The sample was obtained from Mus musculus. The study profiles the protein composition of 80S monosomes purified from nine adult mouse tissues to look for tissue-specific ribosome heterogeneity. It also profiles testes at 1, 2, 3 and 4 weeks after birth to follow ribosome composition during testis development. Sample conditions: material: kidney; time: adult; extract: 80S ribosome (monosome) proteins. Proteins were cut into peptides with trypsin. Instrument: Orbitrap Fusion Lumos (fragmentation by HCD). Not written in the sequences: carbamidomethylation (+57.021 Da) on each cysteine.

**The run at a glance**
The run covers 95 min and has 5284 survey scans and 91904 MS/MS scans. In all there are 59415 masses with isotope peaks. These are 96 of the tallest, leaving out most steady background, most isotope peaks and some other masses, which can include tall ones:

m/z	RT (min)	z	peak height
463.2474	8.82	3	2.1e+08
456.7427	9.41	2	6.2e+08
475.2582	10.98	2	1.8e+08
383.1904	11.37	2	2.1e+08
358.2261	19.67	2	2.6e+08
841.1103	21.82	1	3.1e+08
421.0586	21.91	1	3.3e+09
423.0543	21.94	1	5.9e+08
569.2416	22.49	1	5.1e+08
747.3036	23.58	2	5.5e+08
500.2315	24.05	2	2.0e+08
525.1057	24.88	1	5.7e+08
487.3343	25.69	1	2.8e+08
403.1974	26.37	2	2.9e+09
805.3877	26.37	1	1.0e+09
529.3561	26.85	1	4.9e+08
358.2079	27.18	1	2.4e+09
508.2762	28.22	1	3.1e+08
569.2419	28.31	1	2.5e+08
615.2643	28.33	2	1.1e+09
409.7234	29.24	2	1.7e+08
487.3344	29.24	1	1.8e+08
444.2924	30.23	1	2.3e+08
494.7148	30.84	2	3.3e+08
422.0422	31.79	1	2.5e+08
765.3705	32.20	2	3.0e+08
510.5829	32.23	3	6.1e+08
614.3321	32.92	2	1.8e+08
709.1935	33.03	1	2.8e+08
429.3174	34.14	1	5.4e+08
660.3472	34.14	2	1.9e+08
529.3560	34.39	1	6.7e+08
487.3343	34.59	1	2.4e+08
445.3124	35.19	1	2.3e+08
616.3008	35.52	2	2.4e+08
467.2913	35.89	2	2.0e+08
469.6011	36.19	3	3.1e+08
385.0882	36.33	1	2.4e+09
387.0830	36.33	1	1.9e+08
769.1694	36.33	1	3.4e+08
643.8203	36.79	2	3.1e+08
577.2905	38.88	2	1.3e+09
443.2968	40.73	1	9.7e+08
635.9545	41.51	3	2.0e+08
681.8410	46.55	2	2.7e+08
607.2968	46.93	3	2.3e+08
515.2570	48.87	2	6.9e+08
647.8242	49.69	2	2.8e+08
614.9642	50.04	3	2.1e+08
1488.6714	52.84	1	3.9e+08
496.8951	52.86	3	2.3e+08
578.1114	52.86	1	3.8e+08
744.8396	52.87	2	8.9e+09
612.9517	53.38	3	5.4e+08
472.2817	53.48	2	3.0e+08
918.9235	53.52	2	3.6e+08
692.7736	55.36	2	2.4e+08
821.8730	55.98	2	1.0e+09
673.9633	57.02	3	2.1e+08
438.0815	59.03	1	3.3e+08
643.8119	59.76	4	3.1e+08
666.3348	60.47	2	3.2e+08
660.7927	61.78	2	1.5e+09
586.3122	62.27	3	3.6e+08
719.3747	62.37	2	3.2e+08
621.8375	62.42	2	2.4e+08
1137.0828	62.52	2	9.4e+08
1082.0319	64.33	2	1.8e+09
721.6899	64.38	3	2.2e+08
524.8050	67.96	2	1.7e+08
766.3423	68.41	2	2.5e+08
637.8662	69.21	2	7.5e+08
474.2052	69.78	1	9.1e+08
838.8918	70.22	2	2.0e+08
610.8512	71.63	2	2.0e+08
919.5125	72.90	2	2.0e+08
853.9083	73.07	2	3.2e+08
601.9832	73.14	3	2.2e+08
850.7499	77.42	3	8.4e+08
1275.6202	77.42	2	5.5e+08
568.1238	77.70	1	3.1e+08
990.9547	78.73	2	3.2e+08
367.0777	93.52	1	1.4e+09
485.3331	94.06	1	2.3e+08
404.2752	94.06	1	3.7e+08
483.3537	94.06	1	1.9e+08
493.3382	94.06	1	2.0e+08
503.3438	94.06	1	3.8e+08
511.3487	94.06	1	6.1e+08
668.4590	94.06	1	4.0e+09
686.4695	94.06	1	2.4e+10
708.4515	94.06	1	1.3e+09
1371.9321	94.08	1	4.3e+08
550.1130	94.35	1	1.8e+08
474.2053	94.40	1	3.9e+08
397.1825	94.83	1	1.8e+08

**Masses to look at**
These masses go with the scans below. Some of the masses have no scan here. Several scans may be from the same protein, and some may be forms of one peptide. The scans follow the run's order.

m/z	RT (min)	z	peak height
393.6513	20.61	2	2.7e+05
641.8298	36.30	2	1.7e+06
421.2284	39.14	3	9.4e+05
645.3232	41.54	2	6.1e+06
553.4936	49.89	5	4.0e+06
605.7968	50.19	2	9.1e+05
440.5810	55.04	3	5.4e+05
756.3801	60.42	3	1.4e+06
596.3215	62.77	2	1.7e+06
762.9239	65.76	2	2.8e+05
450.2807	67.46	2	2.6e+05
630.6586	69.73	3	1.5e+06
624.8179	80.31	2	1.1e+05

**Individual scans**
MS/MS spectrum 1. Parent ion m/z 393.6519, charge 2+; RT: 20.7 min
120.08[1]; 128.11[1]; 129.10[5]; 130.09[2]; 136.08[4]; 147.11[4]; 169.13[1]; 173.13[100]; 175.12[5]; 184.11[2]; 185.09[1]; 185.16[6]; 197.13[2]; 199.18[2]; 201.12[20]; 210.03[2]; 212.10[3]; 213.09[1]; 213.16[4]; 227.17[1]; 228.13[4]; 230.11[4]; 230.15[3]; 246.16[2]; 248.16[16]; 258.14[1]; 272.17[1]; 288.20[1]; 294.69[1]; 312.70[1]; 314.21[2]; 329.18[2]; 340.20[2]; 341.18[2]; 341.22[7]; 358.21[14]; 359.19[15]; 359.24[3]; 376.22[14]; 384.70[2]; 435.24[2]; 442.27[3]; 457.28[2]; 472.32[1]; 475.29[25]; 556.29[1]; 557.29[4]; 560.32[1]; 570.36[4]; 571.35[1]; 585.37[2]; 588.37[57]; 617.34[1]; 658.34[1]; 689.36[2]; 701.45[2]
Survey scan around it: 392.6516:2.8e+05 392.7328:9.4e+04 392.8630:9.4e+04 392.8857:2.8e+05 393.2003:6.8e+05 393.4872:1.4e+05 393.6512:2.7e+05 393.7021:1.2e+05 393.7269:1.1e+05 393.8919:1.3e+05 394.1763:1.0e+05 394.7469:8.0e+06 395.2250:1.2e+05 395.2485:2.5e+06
Interpreted peaks: no assignments
Leading candidate: no reliable match

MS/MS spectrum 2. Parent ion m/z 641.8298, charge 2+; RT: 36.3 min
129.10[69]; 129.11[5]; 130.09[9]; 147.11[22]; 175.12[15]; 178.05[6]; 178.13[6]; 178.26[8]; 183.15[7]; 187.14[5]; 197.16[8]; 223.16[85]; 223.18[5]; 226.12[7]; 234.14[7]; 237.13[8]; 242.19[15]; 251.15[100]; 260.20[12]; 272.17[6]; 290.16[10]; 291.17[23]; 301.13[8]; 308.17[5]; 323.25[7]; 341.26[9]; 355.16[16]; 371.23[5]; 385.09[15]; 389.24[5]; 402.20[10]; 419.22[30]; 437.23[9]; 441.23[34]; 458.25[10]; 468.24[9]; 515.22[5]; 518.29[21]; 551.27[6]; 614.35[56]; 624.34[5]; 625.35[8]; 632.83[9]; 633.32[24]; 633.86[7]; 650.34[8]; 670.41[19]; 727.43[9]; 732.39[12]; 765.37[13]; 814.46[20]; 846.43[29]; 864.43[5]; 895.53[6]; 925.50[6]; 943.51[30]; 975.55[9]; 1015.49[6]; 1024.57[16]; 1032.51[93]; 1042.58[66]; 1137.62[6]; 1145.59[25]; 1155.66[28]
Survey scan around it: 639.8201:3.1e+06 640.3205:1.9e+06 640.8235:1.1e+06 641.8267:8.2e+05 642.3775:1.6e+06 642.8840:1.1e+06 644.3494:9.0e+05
Interpreted peaks: 129.10 y(1)-H2O; 130.09 y(1)-NH3; 147.11 y(1); 223.16 a(2); 234.14 y(2); 251.15 b(2); 291.17 y(3); 301.13 internal WN; 402.20 y(4)-NH3; 419.22 y(4); 437.23 b(3); 515.22 internal WNVD; 518.29 y(5); 551.27 b(4); 632.83 p-H2O²⁺; 633.32 y(6); 650.34 b(5); 732.39 y(7); 765.37 b(6); 846.43 y(8); 864.43 b(7); 1015.49 y(9)-NH3; 1032.51 y(9); 1145.59 y(10)
Leading candidate: HLWNVDVQGSK
Certainty: secure
Could also be: none in contention
Protein: Argininosuccinate lyase (Asl, Q91YI0)
Another precursor seems to contribute: KLVESLPQEIK (2+), giving 242.19 b(2); 260.20 y(2); 341.26 b(3); 389.24 y(3); 614.35 y(5); 670.41 b(6); 727.43 y(6); 814.46 y(7); 895.53 b(8); 943.51 y(8); 1024.57 b(9); 1042.58 y(9); 1155.66 y(10)

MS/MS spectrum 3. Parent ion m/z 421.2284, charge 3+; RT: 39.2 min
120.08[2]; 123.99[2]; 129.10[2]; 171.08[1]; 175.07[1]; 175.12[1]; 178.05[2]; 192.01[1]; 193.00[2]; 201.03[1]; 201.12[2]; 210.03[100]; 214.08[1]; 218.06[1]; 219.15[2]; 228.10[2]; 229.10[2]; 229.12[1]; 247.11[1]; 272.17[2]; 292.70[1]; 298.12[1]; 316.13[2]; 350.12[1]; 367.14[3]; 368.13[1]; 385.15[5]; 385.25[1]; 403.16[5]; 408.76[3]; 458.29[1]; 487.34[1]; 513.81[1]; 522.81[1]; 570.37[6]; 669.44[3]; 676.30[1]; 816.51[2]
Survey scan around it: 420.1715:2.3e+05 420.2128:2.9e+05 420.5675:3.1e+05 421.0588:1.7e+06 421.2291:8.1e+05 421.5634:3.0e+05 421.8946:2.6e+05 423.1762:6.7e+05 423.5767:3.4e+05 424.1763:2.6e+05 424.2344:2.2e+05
Interpreted peaks: 120.08 imm F; 175.12 y(1); 218.06 b(2); 272.17 y(2); 385.25 y(3); 408.76 y(7)²⁺; 458.29 y(8)²⁺; 513.81 y(9)-H2O²⁺; 522.81 y(9)²⁺; 570.37 y(5); 669.44 y(6); 816.51 y(7)
Leading candidate: GCEVFVGKIPR
Certainty: probable
Could also be: none in contention
Protein: RNA-binding protein 47 (Rbm47, Q91WT8) (or a close relative)

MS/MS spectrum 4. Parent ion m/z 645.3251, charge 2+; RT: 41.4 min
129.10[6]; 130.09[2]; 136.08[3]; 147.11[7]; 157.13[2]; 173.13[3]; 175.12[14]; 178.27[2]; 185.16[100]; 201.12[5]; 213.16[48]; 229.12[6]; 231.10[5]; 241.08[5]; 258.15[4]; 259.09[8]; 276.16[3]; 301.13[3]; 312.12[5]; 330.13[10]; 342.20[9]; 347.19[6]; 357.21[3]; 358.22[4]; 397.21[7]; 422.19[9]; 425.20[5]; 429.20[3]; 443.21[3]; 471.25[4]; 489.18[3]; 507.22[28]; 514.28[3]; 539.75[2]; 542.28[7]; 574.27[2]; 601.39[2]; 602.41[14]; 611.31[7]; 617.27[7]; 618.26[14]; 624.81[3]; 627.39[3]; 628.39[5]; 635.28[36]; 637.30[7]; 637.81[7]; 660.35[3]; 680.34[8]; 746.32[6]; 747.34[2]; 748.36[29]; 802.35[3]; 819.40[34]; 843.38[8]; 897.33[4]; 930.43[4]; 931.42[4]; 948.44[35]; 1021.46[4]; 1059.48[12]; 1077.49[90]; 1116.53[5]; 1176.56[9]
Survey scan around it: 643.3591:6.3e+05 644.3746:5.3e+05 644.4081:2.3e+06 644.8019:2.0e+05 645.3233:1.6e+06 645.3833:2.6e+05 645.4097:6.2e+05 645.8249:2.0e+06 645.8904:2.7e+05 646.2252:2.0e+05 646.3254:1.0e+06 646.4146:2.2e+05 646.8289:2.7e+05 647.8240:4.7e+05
Interpreted peaks: 129.10 y(1)-H2O; 130.09 y(1)-NH3; 147.11 y(1); 185.16 a(2); 201.12 internal VE-CO; 213.16 b(2); 229.12 internal VE; 231.10 internal EE-CO; 241.08 internal EE-H2O; 258.15 y(2)-H2O; 259.09 internal EE; 276.16 y(2); 312.12 internal EEA-H2O; 330.13 internal EEA; 342.20 b(3); 347.19 y(3); 429.20 internal VEEA; 443.21 internal EEAI; 471.25 b(4); 489.18 internal QCAE; 507.22 y(4); 514.28 a(5); 542.28 b(5); 617.27 y(5)-H2O; 618.26 y(5)-NH3; 635.28 y(5); 748.36 y(6); 819.40 y(7); 930.43 y(8)-H2O; 931.42 y(8)-NH3; 948.44 y(8); 1059.48 y(9)-H2O; 1077.49 y(9); 1176.56 y(10)
Leading candidate: LVEEAIQCAEK
Certainty: secure
Could also be: none in contention
Protein: Enoyl-CoA hydratase, mitochondrial (Echs1, Q8BH95)
Another precursor seems to contribute: RLPEDLYNDR (2+), giving 175.12 y(1); 611.31 b(5); 680.34 y(5); 1021.46 y(8); 1116.53 b(9)

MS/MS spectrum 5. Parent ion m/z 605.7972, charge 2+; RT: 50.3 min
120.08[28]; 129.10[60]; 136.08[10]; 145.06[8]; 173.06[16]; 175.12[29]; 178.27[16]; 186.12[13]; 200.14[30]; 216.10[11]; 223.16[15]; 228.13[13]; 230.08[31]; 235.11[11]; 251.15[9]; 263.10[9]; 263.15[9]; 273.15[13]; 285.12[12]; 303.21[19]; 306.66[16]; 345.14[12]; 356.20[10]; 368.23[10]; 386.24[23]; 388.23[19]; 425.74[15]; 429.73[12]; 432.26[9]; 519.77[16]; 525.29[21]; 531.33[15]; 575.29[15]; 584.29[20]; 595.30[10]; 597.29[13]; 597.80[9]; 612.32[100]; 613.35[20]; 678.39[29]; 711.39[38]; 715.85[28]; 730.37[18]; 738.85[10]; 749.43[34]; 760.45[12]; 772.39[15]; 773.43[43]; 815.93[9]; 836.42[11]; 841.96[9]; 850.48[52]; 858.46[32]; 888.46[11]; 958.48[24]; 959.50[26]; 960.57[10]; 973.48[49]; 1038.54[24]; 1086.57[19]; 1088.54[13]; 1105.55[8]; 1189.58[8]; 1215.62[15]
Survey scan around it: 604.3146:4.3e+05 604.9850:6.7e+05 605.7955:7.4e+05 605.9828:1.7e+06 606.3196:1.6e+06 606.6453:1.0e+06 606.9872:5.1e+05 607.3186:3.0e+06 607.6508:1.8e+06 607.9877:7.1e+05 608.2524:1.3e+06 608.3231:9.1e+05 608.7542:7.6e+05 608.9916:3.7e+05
Interpreted peaks: 120.08 imm F; 145.06 a(1); 173.06 b(1); 175.12 y(1); 230.08 b(2); 303.21 y(2); 425.74 y(7)²⁺; 432.26 y(3); 519.77 y(9)²⁺; 531.33 y(4); 597.29 p-NH3²⁺; 678.39 y(5); 749.43 y(6); 850.48 y(7); 1038.54 y(9)
Leading candidate: (+43.01)-EGMTAFVEKR
Certainty: probable
Could also be: none in contention
Protein: Enoyl-CoA hydratase, mitochondrial (Echs1, Q8BH95)

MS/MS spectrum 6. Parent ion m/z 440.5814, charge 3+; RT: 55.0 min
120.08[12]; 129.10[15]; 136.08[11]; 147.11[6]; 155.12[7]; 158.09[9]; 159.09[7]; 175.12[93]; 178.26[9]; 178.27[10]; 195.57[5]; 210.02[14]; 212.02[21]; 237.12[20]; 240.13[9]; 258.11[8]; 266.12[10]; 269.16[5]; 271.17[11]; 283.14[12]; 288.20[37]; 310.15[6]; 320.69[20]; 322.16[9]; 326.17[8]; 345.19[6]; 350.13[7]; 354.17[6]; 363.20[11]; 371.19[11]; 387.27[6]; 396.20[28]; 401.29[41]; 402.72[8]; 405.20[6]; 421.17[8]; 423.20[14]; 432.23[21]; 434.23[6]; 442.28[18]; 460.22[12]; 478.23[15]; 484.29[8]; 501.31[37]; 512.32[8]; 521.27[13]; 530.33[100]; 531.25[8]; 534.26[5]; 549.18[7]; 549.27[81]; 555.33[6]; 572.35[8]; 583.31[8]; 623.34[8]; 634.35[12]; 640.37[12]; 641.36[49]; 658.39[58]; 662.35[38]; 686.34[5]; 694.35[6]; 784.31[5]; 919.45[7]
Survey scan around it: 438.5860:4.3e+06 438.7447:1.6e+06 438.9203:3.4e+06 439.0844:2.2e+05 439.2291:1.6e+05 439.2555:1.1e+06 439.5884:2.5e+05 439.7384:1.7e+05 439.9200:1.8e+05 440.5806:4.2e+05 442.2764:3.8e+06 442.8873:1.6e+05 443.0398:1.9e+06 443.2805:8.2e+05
Interpreted peaks: 136.08 imm Y; 158.09 y(1)-NH3; 175.12 y(1); 258.11 internal QE; 271.17 y(2)-NH3; 288.20 y(2); 320.69 y(5)-H2O²⁺; 345.19 b(3)-H2O; 350.13 internal YAD; 363.20 b(3); 371.19 internal LQE; 401.29 y(3); 421.17 internal YADA; 460.22 b(4)-H2O; 478.23 b(4); 512.32 y(4)-H2O; 521.27 a(5); 530.33 y(4); 531.25 b(5)-H2O; 549.27 b(5); 634.35 a(6); 640.37 y(5)-H2O; 641.36 y(5)-NH3; 658.39 y(5); 662.35 b(6); 919.45 b(8)
Leading candidate: KYADALQEIIR
Certainty: secure
Could also be: none in contention
Protein: Sulfide:quinone oxidoreductase, mitochondrial (Sqor, Q9R112)

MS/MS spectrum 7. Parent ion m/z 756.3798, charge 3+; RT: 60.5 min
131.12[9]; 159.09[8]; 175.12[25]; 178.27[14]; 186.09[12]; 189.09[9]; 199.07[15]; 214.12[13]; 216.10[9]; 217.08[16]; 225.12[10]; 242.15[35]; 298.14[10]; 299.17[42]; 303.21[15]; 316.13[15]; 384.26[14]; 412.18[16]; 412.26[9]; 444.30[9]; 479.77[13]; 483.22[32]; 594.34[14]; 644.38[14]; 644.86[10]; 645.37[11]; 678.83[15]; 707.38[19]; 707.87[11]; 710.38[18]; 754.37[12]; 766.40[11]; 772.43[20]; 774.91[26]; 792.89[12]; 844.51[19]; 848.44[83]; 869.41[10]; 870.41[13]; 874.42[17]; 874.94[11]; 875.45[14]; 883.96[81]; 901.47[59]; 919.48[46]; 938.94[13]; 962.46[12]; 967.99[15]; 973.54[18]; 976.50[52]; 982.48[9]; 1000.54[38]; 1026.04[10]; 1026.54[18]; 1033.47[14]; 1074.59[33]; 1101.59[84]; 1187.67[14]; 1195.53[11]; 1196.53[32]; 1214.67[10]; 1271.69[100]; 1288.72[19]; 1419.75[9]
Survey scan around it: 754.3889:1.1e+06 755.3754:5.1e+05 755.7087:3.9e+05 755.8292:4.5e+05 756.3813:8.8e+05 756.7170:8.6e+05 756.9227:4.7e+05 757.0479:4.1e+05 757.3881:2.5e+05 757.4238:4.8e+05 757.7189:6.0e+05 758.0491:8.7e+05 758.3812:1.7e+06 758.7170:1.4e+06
Interpreted peaks: 175.12 y(1); 186.09 internal NA; 189.09 a(2); 199.07 b(2)-H2O; 214.12 internal VN; 217.08 b(2); 298.14 b(3)-H2O; 303.21 y(2); 412.18 b(4)-H2O; 483.22 b(5)-H2O; 594.34 y(10)²⁺; 644.86 y(11)²⁺; 645.37 y(11)²⁺ iso1; 710.38 y(12)²⁺; 774.91 y(13)²⁺; 848.44 y(14)²⁺; 875.45 y(15)-NH3²⁺; 883.96 y(15)²⁺; 919.48 y(16)²⁺; 967.99 y(17)-NH3²⁺; 973.54 y(8); 976.50 y(17)²⁺; 1026.04 y(18)²⁺; 1026.54 y(18)²⁺ iso1; 1074.59 y(9); 1187.67 y(10); 1271.69 y(11)-NH3; 1288.72 y(11); 1419.75 y(12)
Leading candidate: ESVNAAFEMTLTEGNKLEKR
Certainty: secure
Could also be: none in contention
Protein: Enoyl-CoA hydratase, mitochondrial (Echs1, Q8BH95)
Another precursor seems to contribute: IQGLTVEQAEAVVR (2+), giving 242.15 b(2); 299.17 b(3); 412.26 b(4); 444.30 y(4); 772.43 y(7); 901.47 y(8); 1000.54 y(9); 1101.59 y(10); 1214.67 y(11)

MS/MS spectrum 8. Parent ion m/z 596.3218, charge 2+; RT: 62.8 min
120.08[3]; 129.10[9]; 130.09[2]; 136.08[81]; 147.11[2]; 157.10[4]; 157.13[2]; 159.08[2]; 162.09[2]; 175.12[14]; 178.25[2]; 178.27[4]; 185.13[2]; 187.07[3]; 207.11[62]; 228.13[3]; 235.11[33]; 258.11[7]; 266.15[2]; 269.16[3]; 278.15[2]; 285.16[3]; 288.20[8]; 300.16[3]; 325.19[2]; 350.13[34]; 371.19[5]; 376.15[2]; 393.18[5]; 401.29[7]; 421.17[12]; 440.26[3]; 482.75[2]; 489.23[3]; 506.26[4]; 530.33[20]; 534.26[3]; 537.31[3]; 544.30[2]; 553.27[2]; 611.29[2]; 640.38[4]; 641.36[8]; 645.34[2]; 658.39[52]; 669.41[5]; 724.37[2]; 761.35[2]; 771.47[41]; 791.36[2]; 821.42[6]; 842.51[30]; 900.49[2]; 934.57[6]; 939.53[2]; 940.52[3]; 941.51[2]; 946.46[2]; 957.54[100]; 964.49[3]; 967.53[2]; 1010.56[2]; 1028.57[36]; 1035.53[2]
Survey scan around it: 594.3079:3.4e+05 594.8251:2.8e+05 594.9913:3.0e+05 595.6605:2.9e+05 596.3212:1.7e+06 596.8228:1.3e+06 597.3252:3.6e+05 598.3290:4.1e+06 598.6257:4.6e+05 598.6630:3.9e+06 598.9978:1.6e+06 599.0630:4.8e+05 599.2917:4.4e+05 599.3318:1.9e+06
Relative to scan 6, the neutral mass is about 128.09 Da lighter. The peaks in common include scan 6's y(1), y(2), y(3), y(4) and y(5). Moved by the same mass: scan 6's b(3) to 235.11 (b(2) here), b(4) to 350.13 (b(3) here), b(5) to 421.17 (b(4) here), b(6) to 534.26 (b(5) here), b(8) to 791.36 (b(7) here).
Interpreted peaks: 136.08 imm Y; 157.13 internal AL-CO; 159.08 internal AD-CO; 175.12 y(1); 185.13 internal AL; 187.07 internal AD; 207.11 a(2); 235.11 b(2); 258.11 internal QE; 288.20 y(2); 300.16 internal DAL; 350.13 b(3); 371.19 internal LQE; 393.18 a(4); 401.29 y(3); 421.17 b(4); 506.26 a(5); 530.33 y(4); 534.26 b(5); 640.38 y(5)-H2O; 641.36 y(5)-NH3; 658.39 y(5); 771.47 y(6); 791.36 b(7); 842.51 y(7); 939.53 y(8)-H2O; 957.54 y(8); 1010.56 y(9)-H2O; 1028.57 y(9)
Leading candidate: YADALQEIIR
Certainty: secure
Could also be: none in contention
Protein: Sulfide:quinone oxidoreductase, mitochondrial (Sqor, Q9R112)

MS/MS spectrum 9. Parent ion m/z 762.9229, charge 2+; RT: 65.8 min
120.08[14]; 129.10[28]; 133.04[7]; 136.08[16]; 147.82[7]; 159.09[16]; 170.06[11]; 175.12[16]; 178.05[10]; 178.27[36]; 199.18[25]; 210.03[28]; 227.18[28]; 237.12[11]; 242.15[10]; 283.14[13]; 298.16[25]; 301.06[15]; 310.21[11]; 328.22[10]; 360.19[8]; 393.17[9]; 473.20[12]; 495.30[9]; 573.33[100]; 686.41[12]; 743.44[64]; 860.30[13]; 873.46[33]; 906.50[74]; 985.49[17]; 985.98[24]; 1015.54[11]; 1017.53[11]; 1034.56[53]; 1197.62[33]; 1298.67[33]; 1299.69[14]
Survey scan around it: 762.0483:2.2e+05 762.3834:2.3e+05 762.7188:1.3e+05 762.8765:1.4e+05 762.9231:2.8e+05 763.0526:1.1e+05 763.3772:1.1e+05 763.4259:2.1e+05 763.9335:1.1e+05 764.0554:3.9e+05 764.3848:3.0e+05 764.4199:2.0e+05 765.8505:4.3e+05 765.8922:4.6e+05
Interpreted peaks: 136.08 imm Y; 175.12 y(1); 199.18 a(2); 227.18 b(2); 310.21 b(3)-H2O; 328.22 b(3); 393.17 internal TYQ; 573.33 y(5); 743.44 y(7); 906.50 y(8); 1017.53 y(9)-NH3; 1034.56 y(9); 1197.62 y(10); 1298.67 y(11)
Leading candidate: ILTYQYGIPTSLR
Certainty: secure
Could also be: none in contention
Protein: Trehalase (Treh, Q9JLT2)

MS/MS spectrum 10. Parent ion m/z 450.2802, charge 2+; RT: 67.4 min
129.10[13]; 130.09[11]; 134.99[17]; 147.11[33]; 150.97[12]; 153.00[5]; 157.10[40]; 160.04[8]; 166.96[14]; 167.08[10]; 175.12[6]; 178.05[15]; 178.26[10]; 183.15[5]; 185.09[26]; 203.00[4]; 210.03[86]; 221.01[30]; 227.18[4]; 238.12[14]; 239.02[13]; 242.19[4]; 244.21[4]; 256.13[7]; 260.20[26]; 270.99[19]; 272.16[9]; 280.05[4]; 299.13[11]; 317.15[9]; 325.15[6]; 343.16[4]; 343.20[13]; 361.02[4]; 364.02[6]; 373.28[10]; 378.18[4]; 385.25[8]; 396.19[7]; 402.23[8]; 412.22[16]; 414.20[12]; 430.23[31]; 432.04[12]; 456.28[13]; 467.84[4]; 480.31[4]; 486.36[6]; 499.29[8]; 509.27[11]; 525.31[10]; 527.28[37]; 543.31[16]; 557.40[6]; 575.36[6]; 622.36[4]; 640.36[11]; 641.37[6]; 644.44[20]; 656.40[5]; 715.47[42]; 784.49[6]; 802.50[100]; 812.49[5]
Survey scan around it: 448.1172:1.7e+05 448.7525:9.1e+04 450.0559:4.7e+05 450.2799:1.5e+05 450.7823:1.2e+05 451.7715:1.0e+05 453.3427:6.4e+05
Interpreted peaks: 129.10 a(2); 130.09 y(1)-NH3; 147.11 y(1); 157.10 b(2); 242.19 y(2)-H2O; 260.20 y(2); 373.28 y(3); 396.19 b(4)-H2O; 414.20 b(4); 486.36 y(4); 499.29 a(5); 509.27 b(5)-H2O; 527.28 b(5); 622.36 b(6)-H2O; 640.36 b(6)
Leading candidate: GVQELLLK
Certainty: probable
Could also be: PSKVDILK (outside chance)
Protein: Protein p13 MTCP-1 (Mtcp1, Q60945)

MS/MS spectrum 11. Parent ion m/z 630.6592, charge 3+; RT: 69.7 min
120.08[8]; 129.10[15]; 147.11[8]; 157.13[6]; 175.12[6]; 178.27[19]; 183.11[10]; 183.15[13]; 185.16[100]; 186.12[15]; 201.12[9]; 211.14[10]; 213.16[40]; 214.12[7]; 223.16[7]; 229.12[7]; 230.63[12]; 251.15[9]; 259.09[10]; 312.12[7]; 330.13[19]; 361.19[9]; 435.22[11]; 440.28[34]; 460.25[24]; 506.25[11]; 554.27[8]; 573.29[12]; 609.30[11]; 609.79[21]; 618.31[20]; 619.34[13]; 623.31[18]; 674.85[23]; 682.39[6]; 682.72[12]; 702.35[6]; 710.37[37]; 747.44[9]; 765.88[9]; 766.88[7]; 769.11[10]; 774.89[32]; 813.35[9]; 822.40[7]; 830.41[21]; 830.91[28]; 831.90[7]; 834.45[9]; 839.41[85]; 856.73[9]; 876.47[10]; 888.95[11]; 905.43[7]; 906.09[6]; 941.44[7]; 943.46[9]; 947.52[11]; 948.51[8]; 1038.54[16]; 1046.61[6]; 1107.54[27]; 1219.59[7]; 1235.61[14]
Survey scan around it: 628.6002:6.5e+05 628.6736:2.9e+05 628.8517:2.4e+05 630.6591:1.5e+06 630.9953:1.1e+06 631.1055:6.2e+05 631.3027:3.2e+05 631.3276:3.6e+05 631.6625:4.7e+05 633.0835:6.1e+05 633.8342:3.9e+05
Relative to scan 4, this peptide measures about 600.32 Da heavier. Recurring here: that scan's b(2) and y(1). Shifted by that mass: that scan's y(2) to 876.47 (y(8) here), y(3) to 947.52 (y(9) here), y(4) to 1107.54 (y(10) here), y(5) to 1235.61 (y(11) here).
Interpreted peaks: 129.10 y(1)-H2O; 147.11 y(1); 185.16 a(2); 201.12 internal VE-CO; 213.16 b(2); 229.12 internal VE; 259.09 internal EE; 312.12 internal EEA-H2O; 330.13 internal EEA; 435.22 y(4); 506.25 y(5); 554.27 y(10)²⁺; 609.30 y(11)-H2O²⁺; 609.79 y(11)-NH3²⁺; 618.31 y(11)²⁺; 619.34 y(6); 674.85 y(12)²⁺; 710.37 y(13)²⁺; 747.44 y(7); 765.88 y(14)-H2O²⁺; 774.89 y(14)²⁺; 830.41 y(15)-H2O²⁺; 830.91 y(15)-NH3²⁺; 839.41 y(15)²⁺; 876.47 y(8); 888.95 y(16)²⁺; 943.46 b(8); 947.52 y(9); 1107.54 y(10); 1235.61 y(11)
Leading candidate: LVEEAIQCAEKIASNSK
Certainty: secure
Could also be: none in contention
Protein: Enoyl-CoA hydratase, mitochondrial (Echs1, Q8BH95)

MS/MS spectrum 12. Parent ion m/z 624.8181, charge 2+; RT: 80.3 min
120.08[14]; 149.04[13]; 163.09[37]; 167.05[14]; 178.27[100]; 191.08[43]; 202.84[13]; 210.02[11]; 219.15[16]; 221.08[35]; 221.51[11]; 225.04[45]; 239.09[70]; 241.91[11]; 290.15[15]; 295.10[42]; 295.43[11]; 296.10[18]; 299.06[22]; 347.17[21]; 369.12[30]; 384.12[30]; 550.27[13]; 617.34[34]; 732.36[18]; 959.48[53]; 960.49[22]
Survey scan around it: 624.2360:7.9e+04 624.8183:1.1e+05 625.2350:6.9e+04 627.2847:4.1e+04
Interpreted peaks: 120.08 imm F; 163.09 a(1); 191.08 b(1); 290.15 b(2); 347.17 b(3); 617.34 y(5); 732.36 y(6); 959.48 y(9)
Leading candidate: (+43.01)-FVGAVDPIMEK
Certainty: probable
Could also be: none in contention
Protein: Argininosuccinate lyase (Asl, Q91YI0)

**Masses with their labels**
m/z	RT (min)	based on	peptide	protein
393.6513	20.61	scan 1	unknown	-
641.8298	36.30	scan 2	HLWNVDVQGSK	Asl
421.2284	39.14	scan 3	GCEVFVGKIPR	Rbm47 (or a close relative)
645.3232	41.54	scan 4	LVEEAIQCAEK	Echs1
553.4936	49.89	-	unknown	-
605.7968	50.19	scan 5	(+43.01)-EGMTAFVEKR	Echs1
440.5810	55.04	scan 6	KYADALQEIIR	Sqor
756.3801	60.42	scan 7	ESVNAAFEMTLTEGNKLEKR	Echs1
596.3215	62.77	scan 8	YADALQEIIR	Sqor
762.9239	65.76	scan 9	ILTYQYGIPTSLR	Treh
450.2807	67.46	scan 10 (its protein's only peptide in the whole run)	GVQELLLK	Mtcp1 (rests on one peptide)
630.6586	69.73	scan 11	LVEEAIQCAEKIASNSK	Echs1
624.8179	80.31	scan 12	(+43.01)-FVGAVDPIMEK	Asl

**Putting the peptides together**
- Scans 2 and 12: 2 peptides of Argininosuccinate lyase (Asl, Q91YI0). These scans cover residues 13-23 and 33-43 of its 464 residues.
- Scans 4, 5, 7 and 11: 4 peptides of Enoyl-CoA hydratase, mitochondrial (Echs1, Q8BH95). These scans cover residues 218-234, 242-261 and 274-283 of its 290 residues.
- Scans 6 and 8: 2 peptides of Sulfide:quinone oxidoreductase, mitochondrial (Sqor, Q9R112). These scans cover residues 241-251 of its 450 residues.